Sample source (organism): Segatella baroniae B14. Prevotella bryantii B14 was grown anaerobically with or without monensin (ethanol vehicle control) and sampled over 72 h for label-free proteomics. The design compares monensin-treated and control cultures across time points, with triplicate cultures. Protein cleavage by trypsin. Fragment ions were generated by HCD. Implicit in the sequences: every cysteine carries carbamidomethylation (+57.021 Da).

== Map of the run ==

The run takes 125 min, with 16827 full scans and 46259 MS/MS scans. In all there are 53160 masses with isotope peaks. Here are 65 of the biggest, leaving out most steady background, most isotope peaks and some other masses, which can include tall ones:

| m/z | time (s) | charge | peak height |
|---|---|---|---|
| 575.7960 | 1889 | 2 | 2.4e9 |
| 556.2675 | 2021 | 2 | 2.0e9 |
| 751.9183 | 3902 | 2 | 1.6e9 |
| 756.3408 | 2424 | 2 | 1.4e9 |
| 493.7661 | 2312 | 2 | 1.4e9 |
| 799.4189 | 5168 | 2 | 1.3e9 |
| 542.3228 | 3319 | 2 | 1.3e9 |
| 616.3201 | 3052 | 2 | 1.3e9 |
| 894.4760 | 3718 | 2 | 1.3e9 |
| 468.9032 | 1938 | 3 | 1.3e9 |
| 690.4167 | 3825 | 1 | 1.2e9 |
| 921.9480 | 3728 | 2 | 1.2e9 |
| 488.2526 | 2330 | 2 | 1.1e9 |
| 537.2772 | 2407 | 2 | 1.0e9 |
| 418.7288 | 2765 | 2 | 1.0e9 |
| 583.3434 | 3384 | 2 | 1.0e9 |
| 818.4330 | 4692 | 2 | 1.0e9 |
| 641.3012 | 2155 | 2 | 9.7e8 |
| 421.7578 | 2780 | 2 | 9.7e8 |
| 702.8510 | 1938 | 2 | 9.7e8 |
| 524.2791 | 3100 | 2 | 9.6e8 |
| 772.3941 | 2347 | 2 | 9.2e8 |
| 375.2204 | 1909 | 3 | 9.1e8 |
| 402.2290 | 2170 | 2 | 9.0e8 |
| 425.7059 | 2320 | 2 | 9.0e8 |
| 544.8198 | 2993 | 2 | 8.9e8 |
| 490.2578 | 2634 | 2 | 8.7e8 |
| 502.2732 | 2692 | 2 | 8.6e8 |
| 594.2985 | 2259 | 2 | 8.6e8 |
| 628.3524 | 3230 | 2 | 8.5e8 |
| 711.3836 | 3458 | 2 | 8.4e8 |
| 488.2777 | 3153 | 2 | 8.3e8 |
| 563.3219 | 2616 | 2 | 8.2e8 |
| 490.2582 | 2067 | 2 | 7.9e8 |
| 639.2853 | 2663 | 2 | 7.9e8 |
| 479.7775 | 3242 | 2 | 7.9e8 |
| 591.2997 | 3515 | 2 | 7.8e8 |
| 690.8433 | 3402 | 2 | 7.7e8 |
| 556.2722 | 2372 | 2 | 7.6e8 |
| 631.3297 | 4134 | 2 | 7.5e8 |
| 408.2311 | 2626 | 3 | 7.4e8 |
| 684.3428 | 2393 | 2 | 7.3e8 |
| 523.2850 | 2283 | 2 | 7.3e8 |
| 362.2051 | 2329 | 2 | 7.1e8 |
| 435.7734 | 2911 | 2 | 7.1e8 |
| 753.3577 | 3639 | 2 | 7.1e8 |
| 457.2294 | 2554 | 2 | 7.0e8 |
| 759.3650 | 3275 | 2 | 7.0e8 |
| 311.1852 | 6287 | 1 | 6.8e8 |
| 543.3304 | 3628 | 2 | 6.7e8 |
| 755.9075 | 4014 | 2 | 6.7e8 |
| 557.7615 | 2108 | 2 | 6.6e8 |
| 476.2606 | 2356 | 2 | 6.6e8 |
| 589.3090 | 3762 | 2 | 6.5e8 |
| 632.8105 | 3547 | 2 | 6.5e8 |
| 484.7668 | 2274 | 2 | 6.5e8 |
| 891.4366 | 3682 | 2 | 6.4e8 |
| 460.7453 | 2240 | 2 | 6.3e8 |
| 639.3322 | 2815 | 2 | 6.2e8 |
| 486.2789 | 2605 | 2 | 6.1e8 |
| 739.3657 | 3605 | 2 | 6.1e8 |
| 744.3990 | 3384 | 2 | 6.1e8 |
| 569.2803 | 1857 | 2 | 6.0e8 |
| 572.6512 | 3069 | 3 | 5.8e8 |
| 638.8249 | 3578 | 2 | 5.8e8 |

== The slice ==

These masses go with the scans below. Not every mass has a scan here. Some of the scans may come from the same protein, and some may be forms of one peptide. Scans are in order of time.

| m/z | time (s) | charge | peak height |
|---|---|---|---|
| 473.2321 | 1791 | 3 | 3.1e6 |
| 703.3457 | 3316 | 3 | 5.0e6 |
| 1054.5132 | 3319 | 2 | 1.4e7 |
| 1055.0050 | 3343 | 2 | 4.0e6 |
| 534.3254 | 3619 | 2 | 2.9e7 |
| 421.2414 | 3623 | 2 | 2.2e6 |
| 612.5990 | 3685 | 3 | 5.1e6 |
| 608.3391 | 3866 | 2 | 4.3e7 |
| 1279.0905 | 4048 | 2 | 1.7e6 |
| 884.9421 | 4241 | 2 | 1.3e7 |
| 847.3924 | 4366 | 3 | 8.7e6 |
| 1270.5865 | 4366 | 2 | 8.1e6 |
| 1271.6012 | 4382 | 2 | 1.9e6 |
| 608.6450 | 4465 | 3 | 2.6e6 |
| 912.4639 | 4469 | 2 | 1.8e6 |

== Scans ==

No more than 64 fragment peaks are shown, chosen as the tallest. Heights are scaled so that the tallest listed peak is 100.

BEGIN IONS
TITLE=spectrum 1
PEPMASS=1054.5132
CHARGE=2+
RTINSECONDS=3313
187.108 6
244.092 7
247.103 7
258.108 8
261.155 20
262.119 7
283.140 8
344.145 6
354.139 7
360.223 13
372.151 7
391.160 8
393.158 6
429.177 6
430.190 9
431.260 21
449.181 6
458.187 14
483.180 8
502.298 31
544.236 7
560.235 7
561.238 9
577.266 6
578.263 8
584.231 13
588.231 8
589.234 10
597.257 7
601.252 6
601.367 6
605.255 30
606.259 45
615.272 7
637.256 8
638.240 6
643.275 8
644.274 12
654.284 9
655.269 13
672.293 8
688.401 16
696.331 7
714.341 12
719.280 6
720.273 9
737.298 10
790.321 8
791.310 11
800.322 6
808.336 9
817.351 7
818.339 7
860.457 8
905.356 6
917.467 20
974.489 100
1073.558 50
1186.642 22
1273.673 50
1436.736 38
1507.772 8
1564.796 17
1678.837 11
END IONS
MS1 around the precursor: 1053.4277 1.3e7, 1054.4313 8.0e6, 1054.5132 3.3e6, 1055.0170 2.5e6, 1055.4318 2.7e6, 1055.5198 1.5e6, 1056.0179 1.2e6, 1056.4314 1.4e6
Matches:
1. ATQENGAYSLVGGGDSVAAVNK | very strong
From: Phosphoglycerate kinase (pgk, D8DY78, Segatella baroniae)
Assigned peaks: int(SV) = 187.108, int(EN) = 244.092, int(QE) = 258.108, y2 = 261.155, b3-H2O = 283.140, int(QEN-H2O) = 354.139, y3 = 360.223, int(QEN) = 372.151, b4 = 430.190, y4 = 431.260, y5 = 502.298, b5 = 544.236, b6-NH3 = 584.231, b6 = 601.252, y6 = 601.367, b7-H2O = 654.284, b7-NH3 = 655.269, b7 = 672.293, y7 = 688.401, b8-H2O = 817.351, b9-NH3 = 905.356, y10 = 917.467, y11 = 974.489, y12 = 1073.558, y13 = 1186.642, y14 = 1273.673, y15 = 1436.736, y16 = 1507.772, y17 = 1564.796, y18 = 1678.837

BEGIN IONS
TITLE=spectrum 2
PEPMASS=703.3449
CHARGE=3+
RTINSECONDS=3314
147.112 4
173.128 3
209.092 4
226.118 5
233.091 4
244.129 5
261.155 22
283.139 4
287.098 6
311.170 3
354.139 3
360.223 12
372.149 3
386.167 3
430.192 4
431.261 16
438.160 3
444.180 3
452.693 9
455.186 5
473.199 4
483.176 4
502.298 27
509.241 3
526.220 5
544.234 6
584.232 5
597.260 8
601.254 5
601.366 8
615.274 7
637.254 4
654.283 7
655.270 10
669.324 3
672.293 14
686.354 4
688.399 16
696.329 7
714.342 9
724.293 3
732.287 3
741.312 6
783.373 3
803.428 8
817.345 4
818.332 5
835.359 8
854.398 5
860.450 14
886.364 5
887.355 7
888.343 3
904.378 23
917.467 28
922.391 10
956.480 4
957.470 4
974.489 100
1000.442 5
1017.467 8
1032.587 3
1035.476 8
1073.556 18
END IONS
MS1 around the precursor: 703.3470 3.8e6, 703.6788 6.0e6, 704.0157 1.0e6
The same neutral mass as scan 1, in a different charge state and at about the same time. The peaks in common include that scan's y3, y4, y5, y6, y7, y10, y11 and y12.
Matches:
1. ATQENGAYSLVGGGDSVAAVNK | very strong
From: Phosphoglycerate kinase (pgk, D8DY78, Segatella baroniae)
Assigned peaks: y1 = 147.112, y2-NH3 = 244.129, y2 = 261.155, b3-H2O = 283.139, int(GGGD) = 287.098, int(QEN-H2O) = 354.139, y3 = 360.223, int(QEN) = 372.149, b4 = 430.192, y4 = 431.261, int(TQEN) = 473.199, y5 = 502.298, b5-H2O = 526.220, b5 = 544.234, b6-NH3 = 584.232, b6 = 601.254, y6 = 601.366, b7-H2O = 654.283, b7-NH3 = 655.270, b7 = 672.293, y7 = 688.399, y8 = 803.428, b8-H2O = 817.345, b8-NH3 = 818.332, b8 = 835.359, y9 = 860.450, b9-H2O = 904.378, y10 = 917.467, b9 = 922.391, y11-H2O = 956.480, y11-NH3 = 957.470, y11 = 974.489, b10-H2O = 1017.467, b10 = 1035.476, y12 = 1073.556

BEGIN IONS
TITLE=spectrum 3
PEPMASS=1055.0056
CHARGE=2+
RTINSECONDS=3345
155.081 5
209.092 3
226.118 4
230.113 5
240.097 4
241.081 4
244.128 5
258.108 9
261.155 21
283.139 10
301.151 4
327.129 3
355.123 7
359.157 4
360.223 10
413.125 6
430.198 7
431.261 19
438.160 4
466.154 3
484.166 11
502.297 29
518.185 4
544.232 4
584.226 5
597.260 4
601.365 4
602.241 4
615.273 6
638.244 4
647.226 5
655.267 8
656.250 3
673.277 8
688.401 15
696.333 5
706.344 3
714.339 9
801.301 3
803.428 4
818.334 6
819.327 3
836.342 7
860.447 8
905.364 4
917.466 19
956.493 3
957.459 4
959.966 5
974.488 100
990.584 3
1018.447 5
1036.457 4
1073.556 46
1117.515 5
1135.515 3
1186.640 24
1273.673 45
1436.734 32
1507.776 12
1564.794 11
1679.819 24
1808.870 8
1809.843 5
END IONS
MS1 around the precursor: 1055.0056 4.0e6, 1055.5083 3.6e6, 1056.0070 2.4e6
Against scan 2, this peptide measures about 0.98 Da heavier. Shared peaks include scan 2's y5, y6, y7, y8, y9, y10, y11 and y12. Shifted by that mass: scan 2's b6 to 602.241, b7 to 673.277, b8 to 836.342, b10 to 1036.457.
Matches:
1. ATQEN(deam)GAYSLVGGGDSVAAVNK | very strong
From: Phosphoglycerate kinase (pgk, D8DY78, Segatella baroniae)
Assigned peaks: b2-H2O = 155.081, int(TQ) = 230.113, int(QE-H2O) = 240.097, y2-NH3 = 244.128, int(QE) = 258.108, y2 = 261.155, b3-H2O = 283.139, b3 = 301.151, int(TQE) = 359.157, y3 = 360.223, y4 = 431.261, y5 = 502.297, b6-H2O = 584.226, y6 = 601.365, b6 = 602.241, b7-H2O = 655.267, b7-NH3 = 656.250, b7 = 673.277, y7 = 688.401, y8 = 803.428, b8-H2O = 818.334, b8 = 836.342, y9 = 860.447, b9-H2O = 905.364, y10 = 917.466, y11-NH3 = 957.459, y20-H2O^2+ = 959.966, y11 = 974.488, b10-H2O = 1018.447, b10 = 1036.457, y12 = 1073.556, b11-H2O = 1117.515, b11 = 1135.515, y13 = 1186.640, y14 = 1273.673, y15 = 1436.734, y16 = 1507.776, y17 = 1564.794, y18 = 1679.819, y19 = 1808.870

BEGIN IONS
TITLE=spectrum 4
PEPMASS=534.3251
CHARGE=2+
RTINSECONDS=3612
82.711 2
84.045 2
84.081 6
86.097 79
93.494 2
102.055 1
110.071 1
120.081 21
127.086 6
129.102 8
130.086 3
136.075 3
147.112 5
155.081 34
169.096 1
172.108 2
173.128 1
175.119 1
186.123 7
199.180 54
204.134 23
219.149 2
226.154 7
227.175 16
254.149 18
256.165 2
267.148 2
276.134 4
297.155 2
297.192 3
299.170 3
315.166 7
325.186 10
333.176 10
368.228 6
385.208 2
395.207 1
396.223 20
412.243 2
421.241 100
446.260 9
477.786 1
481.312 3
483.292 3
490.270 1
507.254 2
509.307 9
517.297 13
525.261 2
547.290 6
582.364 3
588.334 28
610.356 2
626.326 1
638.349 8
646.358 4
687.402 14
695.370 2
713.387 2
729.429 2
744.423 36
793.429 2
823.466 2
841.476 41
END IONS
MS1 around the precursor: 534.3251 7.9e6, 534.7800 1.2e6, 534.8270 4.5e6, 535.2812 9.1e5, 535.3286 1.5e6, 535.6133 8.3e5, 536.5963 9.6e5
Matches:
1. ILPGVAAIEGK | very strong
From: Phosphoglycerate kinase (pgk, D8DY78, Segatella baroniae)
Assigned peaks: immonium E-H2O = 84.045, immonium K-NH3 = 84.081, immonium L/I = 86.097, immonium E = 102.055, int(PG-CO) = 127.086, y1-H2O = 129.102, y1-NH3 = 130.086, y1 = 147.112, int(PG) = 155.081, y2-H2O = 186.123, a2 = 199.180, y2 = 204.134, b2 = 227.175, int(PGV) = 254.149, int(AAI) = 256.165, int(GVAA) = 299.170, y3-H2O = 315.166, int(PGVA) = 325.186, y3 = 333.176, int(AAIE) = 385.208, int(PGVAA) = 396.223, y9^2+ = 421.241, y4 = 446.260, y10^2+ = 477.786, int(PGVAAI) = 509.307, y5 = 517.297, y6 = 588.334, y7 = 687.402, y8 = 744.423, y9-H2O = 823.466, y9 = 841.476
Further peaks fit a co-eluting peptide: AGFFVGPM(ox)VK (2+), giving b3 = 276.134, y4 = 490.270, y5 = 547.290, y6 = 646.358, y7 = 793.429

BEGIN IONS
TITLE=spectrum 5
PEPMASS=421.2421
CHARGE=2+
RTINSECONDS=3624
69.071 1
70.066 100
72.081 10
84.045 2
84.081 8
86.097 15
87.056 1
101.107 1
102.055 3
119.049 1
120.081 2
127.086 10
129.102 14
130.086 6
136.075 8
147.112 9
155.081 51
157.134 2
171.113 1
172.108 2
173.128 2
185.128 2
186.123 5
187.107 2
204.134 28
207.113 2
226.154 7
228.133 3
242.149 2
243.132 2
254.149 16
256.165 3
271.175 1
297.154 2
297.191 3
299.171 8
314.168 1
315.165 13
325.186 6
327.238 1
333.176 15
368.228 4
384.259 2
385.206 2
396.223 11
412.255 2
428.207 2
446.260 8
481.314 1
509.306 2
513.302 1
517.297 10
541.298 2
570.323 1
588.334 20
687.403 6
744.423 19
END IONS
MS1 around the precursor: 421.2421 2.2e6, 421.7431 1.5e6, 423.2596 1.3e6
Compared with scan 4, the neutral mass is about 226.17 Da lighter. Shared peaks include scan 4's y1, y2, y3, y4, y5, y6, y7 and y8.
Matches:
1. PGVAAIEGK | very strong
From: Phosphoglycerate kinase (pgk, D8DY78, Segatella baroniae)
Assigned peaks: immonium P = 70.066, immonium V = 72.081, immonium E-H2O = 84.045, immonium K-NH3 = 84.081, immonium L/I = 86.097, immonium K = 101.107, immonium E = 102.055, a2 = 127.086, y1-H2O = 129.102, y1-NH3 = 130.086, y1 = 147.112, b2 = 155.081, int(AI-CO) = 157.134, int(VA) = 171.113, int(AI) = 185.128, y2-H2O = 186.123, y2-NH3 = 187.107, y2 = 204.134, a3 = 226.154, int(GVA) = 228.133, int(VAA) = 242.149, int(IE) = 243.132, b3 = 254.149, int(AAI) = 256.165, a4 = 297.191, int(GVAA) = 299.171, int(AIE) = 314.168, y3-H2O = 315.165, b4 = 325.186, y3 = 333.176, a5 = 368.228, int(AAIE) = 385.206, b5 = 396.223, y4 = 446.260, a6 = 481.314, b6 = 509.306, y5 = 517.297, y6-H2O = 570.323, y6 = 588.334, y7 = 687.403, y8 = 744.423

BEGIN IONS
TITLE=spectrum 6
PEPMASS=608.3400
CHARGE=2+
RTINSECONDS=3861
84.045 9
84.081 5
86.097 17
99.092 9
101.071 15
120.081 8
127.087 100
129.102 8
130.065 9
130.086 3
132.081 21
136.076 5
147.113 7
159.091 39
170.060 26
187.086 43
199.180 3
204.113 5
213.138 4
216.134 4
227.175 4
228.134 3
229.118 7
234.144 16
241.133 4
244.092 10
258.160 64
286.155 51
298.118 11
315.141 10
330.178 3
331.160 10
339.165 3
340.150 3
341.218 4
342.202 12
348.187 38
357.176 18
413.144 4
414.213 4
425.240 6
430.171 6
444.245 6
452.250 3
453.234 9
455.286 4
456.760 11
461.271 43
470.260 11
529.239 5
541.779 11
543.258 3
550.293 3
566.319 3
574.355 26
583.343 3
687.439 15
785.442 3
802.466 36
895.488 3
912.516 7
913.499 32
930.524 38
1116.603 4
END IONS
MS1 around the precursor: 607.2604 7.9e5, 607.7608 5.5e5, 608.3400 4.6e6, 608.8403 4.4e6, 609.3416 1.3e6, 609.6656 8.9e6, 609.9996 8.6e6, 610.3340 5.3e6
Matches:
1. VWQDIILNSK | very strong
From: Phosphoglycerate kinase (pgk, D8DY78, Segatella baroniae)
Assigned peaks: immonium Q-NH3 = 84.045, immonium K-NH3 = 84.081, immonium L/I = 86.097, immonium Q = 101.071, y1-H2O = 129.102, y1-NH3 = 130.086, y1 = 147.113, immonium W = 159.091, int(II-CO) = 199.180, y2-H2O = 216.134, int(II) = 227.175, int(LN) = 228.134, int(DI) = 229.118, y2 = 234.144, int(QD) = 244.092, a2 = 258.160, b2 = 286.155, y3-H2O = 330.178, y3-NH3 = 331.160, int(ILN) = 341.218, int(DII) = 342.202, y3 = 348.187, int(QDI) = 357.176, b3 = 414.213, int(WQD) = 430.171, y4-NH3 = 444.245, int(DIIL) = 455.286, y8-H2O^2+ = 456.760, y4 = 461.271, int(QDII) = 470.260, b4 = 529.239, int(WQDI) = 543.258, y9-NH3^2+ = 550.293, y5 = 574.355, y6 = 687.439, y7-NH3 = 785.442, y7 = 802.466, y8-H2O = 912.516, y8-NH3 = 913.499, y8 = 930.524, y9 = 1116.603

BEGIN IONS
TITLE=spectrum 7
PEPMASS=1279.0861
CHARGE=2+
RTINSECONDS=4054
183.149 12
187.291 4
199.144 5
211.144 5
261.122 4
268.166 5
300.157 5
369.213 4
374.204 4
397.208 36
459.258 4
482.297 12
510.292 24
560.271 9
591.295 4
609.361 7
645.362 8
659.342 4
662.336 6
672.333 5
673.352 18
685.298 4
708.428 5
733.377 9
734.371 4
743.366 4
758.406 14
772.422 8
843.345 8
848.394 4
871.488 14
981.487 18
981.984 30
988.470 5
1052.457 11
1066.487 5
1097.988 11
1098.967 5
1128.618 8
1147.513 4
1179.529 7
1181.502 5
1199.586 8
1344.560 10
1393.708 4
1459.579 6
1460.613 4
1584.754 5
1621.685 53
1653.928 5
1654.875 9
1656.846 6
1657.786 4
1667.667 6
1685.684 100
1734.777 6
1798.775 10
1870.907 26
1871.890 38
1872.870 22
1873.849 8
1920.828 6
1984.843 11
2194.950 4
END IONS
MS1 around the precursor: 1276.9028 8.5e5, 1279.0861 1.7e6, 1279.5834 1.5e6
Matches:
1. VVYPIGEIPEDYEGM(ox)DAAEESVK via the M+1 peak | very strong
From: Phosphoglycerate kinase (pgk, D8DY78, Segatella baroniae)
Assigned peaks: b2 = 199.144, int(PIG) = 268.166, int(IGE) = 300.157, int(YPI) = 374.204, int(PIGE) = 397.208, b4 = 459.258, int(PIGEI) = 510.292, y5 = 591.295, y6 = 662.336, y7 = 733.377, b7 = 758.406, y15^2+ = 843.345, y8 = 848.394, b8 = 871.488, y10 = 1052.457, y20^2+ = 1097.988, y21-CH4SO^2+ = 1147.513, y21^2+ = 1179.529, y11 = 1181.502, y12 = 1344.560, y13 = 1459.579, y15-CH4SO = 1621.685, y15-H2O = 1667.667, y15 = 1685.684, y16-CH4SO = 1734.777, y16 = 1798.775, y18-CH4SO = 1920.828, y18 = 1984.843, y20 = 2194.950

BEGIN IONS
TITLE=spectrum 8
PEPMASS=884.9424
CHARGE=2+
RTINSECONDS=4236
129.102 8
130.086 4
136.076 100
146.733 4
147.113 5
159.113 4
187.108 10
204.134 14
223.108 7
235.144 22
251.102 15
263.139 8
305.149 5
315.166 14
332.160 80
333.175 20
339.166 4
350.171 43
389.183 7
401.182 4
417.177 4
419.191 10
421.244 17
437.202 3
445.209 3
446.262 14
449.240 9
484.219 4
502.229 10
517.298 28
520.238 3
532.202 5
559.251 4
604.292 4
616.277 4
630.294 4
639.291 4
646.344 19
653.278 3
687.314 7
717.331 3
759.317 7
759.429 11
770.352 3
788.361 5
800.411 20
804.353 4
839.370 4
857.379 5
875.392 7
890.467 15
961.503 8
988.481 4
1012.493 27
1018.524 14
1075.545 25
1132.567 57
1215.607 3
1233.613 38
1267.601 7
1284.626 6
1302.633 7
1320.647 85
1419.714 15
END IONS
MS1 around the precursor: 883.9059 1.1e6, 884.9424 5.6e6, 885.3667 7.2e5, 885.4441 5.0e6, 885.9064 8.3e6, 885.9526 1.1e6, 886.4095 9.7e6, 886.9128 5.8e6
Matches:
1. VSYVSTGGGAMLEAIEGK | very strong
From: Phosphoglycerate kinase (pgk, D8DY78, Segatella baroniae)
Assigned peaks: y1-H2O = 129.102, y1-NH3 = 130.086, immonium Y = 136.076, y1 = 147.113, a2 = 159.113, b2 = 187.108, y2 = 204.134, int(SY-CO) = 223.108, int(YV-CO) = 235.144, int(SY) = 251.102, int(YV) = 263.139, y3-H2O = 315.166, b3-H2O = 332.160, y3 = 333.175, b3 = 350.171, a4 = 421.244, int(SYVS) = 437.202, int(AMLE) = 445.209, y4 = 446.262, b4 = 449.240, y5 = 517.298, y6 = 646.344, y7 = 759.429, y8 = 890.467, y9 = 961.503, y10 = 1018.524, y11 = 1075.545, y12 = 1132.567, y13-H2O = 1215.607, y13 = 1233.613, y14-H2O = 1302.633, y14 = 1320.647, y15 = 1419.714

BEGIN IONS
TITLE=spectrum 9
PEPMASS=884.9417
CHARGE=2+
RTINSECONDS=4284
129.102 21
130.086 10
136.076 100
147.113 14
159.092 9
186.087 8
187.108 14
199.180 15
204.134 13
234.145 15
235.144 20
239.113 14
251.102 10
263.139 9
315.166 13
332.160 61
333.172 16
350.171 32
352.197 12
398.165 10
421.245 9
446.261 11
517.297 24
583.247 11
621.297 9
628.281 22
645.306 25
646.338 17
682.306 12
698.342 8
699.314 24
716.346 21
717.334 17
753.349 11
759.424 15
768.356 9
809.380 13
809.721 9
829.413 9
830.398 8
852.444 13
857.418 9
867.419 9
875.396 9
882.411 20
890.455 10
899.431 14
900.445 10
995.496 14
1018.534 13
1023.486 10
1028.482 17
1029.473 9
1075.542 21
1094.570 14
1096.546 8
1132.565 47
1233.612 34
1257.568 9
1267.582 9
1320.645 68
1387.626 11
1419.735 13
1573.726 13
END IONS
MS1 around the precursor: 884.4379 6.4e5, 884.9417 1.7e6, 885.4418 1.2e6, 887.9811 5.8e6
The same precursor as scan 8. The peaks in common include that scan's y4, y5, y6, y7, y11, y12, y13 and y14.
Matches:
1. VSYVSTGGGAMLEAIEGK | very strong
From: Phosphoglycerate kinase (pgk, D8DY78, Segatella baroniae)
Assigned peaks: y1-H2O = 129.102, y1-NH3 = 130.086, immonium Y = 136.076, y1 = 147.113, int(GGA) = 186.087, b2 = 187.108, y2 = 204.134, int(YV-CO) = 235.144, int(SY) = 251.102, int(YV) = 263.139, y3-H2O = 315.166, b3-H2O = 332.160, b3 = 350.171, y4 = 446.261, y5 = 517.297, y6 = 646.338, y7 = 759.424, y11 = 1075.542, y12 = 1132.565, y13 = 1233.612, y14 = 1320.645

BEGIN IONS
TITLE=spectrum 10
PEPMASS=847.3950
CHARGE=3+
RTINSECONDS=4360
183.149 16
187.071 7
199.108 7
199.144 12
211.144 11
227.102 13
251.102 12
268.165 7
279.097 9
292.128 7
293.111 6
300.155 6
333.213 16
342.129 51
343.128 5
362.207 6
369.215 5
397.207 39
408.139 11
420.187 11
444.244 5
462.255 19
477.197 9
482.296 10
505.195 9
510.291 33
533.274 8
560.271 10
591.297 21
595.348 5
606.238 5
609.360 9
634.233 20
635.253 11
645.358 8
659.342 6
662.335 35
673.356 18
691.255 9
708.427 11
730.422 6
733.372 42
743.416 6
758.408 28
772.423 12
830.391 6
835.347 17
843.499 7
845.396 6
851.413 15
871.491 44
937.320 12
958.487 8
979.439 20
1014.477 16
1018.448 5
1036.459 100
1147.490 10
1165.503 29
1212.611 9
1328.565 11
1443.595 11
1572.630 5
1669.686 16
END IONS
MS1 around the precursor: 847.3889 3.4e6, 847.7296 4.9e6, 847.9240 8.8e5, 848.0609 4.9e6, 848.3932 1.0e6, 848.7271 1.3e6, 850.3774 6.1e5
Matches:
1. VVYPIGEIPEDYEGMDAAEESVK | very strong
From: Phosphoglycerate kinase (pgk, D8DY78, Segatella baroniae)
Assigned peaks: int(PI-CO) = 183.149, int(GE) = 187.071, int(PE-CO) = 199.108, b2 = 199.144, int(PI) = 211.144, int(PE) = 227.102, int(DY-CO) = 251.102, int(PIG) = 268.165, int(DY) = 279.097, int(YE) = 293.111, int(IGE) = 300.155, y3 = 333.213, int(PED) = 342.129, b3 = 362.207, int(PIGE) = 397.207, int(EDY) = 408.139, y4-H2O = 444.244, y4 = 462.255, int(PEDY) = 505.195, int(PIGEI) = 510.291, y5 = 591.297, int(PEDYE) = 634.233, y6 = 662.335, int(PEDYEG) = 691.255, y7 = 733.372, b7 = 758.408, y8-H2O = 830.391, y15^2+ = 835.347, a8 = 843.499, b8 = 871.491, y9 = 979.439, y10-H2O = 1018.448, y10 = 1036.459, y11-H2O = 1147.490, y11 = 1165.503, b11 = 1212.611, y12 = 1328.565, y13 = 1443.595, y14 = 1572.630, y15 = 1669.686

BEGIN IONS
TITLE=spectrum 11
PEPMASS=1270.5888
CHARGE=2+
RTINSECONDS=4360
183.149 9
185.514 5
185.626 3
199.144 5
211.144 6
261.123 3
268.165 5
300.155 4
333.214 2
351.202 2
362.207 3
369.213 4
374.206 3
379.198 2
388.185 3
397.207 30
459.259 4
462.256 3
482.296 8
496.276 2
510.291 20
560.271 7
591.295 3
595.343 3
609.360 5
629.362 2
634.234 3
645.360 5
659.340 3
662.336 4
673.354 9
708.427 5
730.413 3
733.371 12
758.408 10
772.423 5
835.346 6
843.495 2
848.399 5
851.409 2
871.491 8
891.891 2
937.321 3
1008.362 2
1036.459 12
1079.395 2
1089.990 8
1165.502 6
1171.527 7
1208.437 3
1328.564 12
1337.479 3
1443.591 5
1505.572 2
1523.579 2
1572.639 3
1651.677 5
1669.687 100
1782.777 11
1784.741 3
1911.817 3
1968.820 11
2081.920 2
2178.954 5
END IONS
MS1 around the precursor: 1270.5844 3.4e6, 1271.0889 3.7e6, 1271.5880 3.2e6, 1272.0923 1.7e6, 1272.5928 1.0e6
The same neutral mass as scan 10, at another charge and at about the same time. Recurring here: that scan's y7, y10, y11, y12, y13, y14, y15 and y15^2+.
Matches:
1. VVYPIGEIPEDYEGMDAAEESVK | very strong
From: Phosphoglycerate kinase (pgk, D8DY78, Segatella baroniae)
Assigned peaks: int(PI-CO) = 183.149, b2 = 199.144, int(PI) = 211.144, int(YP) = 261.123, int(PIG) = 268.165, int(IGE) = 300.155, y3 = 333.214, b3 = 362.207, int(YPI) = 374.206, int(PIGE) = 397.207, b4 = 459.259, y4 = 462.256, int(PIGEI) = 510.291, y5 = 591.295, b6 = 629.362, int(PEDYE) = 634.234, y6 = 662.336, a7 = 730.413, y7 = 733.371, b7 = 758.408, y15^2+ = 835.346, a8 = 843.495, y8 = 848.399, b8 = 871.491, y16^2+ = 891.891, y10 = 1036.459, y20^2+ = 1089.990, y11 = 1165.502, y21^2+ = 1171.527, y12 = 1328.564, y13 = 1443.591, y14 = 1572.639, y15-H2O = 1651.677, y15 = 1669.687, y16 = 1782.777, y17 = 1911.817, y18 = 1968.820, y19 = 2081.920, y20 = 2178.954

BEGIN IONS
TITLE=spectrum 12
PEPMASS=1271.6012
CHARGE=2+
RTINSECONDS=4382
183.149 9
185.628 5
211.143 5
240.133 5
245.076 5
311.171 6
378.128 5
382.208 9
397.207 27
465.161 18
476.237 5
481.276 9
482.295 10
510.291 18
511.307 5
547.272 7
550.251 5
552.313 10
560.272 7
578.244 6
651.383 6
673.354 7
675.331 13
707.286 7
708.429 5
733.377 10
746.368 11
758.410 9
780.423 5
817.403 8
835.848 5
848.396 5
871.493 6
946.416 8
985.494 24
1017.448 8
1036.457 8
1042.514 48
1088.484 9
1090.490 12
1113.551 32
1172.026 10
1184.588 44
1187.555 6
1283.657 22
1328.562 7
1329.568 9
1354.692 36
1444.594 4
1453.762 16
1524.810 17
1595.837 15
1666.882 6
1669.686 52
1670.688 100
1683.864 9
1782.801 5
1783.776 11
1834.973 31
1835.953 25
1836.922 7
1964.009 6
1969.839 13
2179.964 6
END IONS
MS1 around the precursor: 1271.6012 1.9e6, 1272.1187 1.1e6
Matches:
1. VVYPIGEIPEDYEGMDAAEESVK via the M+2 peak | moderate
From: Phosphoglycerate kinase (pgk, D8DY78, Segatella baroniae), if the peptide is right
Assigned peaks: y7 = 733.377, b7 = 758.410, y8 = 848.396, b8 = 871.493, y10 = 1036.457, y12 = 1328.562, y12 isotope = 1329.568, y15 = 1669.686, y15 isotope = 1670.688, y16 = 1782.801

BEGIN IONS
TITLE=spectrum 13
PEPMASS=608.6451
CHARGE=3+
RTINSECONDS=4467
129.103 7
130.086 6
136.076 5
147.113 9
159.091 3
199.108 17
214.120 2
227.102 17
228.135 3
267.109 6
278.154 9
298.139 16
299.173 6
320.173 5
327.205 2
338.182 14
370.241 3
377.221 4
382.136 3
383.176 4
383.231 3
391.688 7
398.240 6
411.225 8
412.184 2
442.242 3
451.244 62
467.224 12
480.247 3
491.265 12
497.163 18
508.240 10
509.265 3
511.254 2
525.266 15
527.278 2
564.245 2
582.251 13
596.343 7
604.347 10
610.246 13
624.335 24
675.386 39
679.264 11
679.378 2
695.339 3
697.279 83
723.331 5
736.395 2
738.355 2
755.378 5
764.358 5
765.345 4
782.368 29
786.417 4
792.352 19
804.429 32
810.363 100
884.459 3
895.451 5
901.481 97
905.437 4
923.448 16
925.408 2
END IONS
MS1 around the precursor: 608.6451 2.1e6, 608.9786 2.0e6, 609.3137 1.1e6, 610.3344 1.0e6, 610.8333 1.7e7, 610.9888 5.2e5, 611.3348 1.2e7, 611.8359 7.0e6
Matches:
1. SLHEDDLIPEALNVMK | very strong
From: Phosphoglycerate kinase (pgk, D8DY78, Segatella baroniae)
Assigned peaks: y1-H2O = 129.103, y1-NH3 = 130.086, y1 = 147.113, int(PE-CO) = 199.108, int(NV) = 214.120, int(PE) = 227.102, int(LN) = 228.135, int(HE) = 267.109, y2 = 278.154, int(PEA) = 298.139, int(ALN) = 299.173, b3-H2O = 320.173, int(LNV) = 327.205, b3 = 338.182, y3 = 377.221, int(HED) = 382.136, int(ALNV) = 398.240, int(IPEA) = 411.225, y8-H2O^2+ = 442.242, y8^2+ = 451.244, b4 = 467.224, y4 = 491.265, int(HEDD) = 497.163, int(PEALN) = 525.266, b5-H2O = 564.245, b5 = 582.251, y5 = 604.347, int(PEALNV) = 624.335, y6 = 675.386, b6-H2O = 679.264, b6 = 697.279, a7 = 782.368, y7-H2O = 786.417, b7-H2O = 792.352, y7 = 804.429, b7 = 810.363, y8-NH3 = 884.459, a8 = 895.451, y8 = 901.481, b8-H2O = 905.437, b8 = 923.448

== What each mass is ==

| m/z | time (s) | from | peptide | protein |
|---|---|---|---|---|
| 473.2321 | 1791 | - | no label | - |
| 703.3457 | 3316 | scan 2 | ATQENGAYSLVGGGDSVAAVNK | pgk |
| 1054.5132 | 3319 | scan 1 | ATQENGAYSLVGGGDSVAAVNK | pgk |
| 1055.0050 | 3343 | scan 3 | ATQEN(deam)GAYSLVGGGDSVAAVNK | pgk |
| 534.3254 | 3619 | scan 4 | ILPGVAAIEGK | pgk |
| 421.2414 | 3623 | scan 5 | PGVAAIEGK | pgk |
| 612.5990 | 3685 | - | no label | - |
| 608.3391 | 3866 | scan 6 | VWQDIILNSK | pgk |
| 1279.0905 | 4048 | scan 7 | VVYPIGEIPEDYEGM(ox)DAAEESVK via the M+1 peak | pgk |
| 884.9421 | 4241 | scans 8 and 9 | VSYVSTGGGAMLEAIEGK | pgk |
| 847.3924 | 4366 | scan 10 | VVYPIGEIPEDYEGMDAAEESVK | pgk |
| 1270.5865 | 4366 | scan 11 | VVYPIGEIPEDYEGMDAAEESVK | pgk |
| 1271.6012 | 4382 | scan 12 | VVYPIGEIPEDYEGMDAAEESVK via the M+2 peak (uncertain) | pgk, if the peptide is right |
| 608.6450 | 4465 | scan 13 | SLHEDDLIPEALNVMK | pgk |
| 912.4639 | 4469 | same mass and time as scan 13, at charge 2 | SLHEDDLIPEALNVMK | pgk |

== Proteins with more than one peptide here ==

- Scans 1, 2, 3, 4, 5, 6, 7, 8, 9, 10, 11 and 13: 7 peptides of Phosphoglycerate kinase (pgk, D8DY78, Segatella baroniae). These scans cover residues 256-271, 299-331, 361-382 and 389-417 of its 417 residues. Scan 12 may belong here too.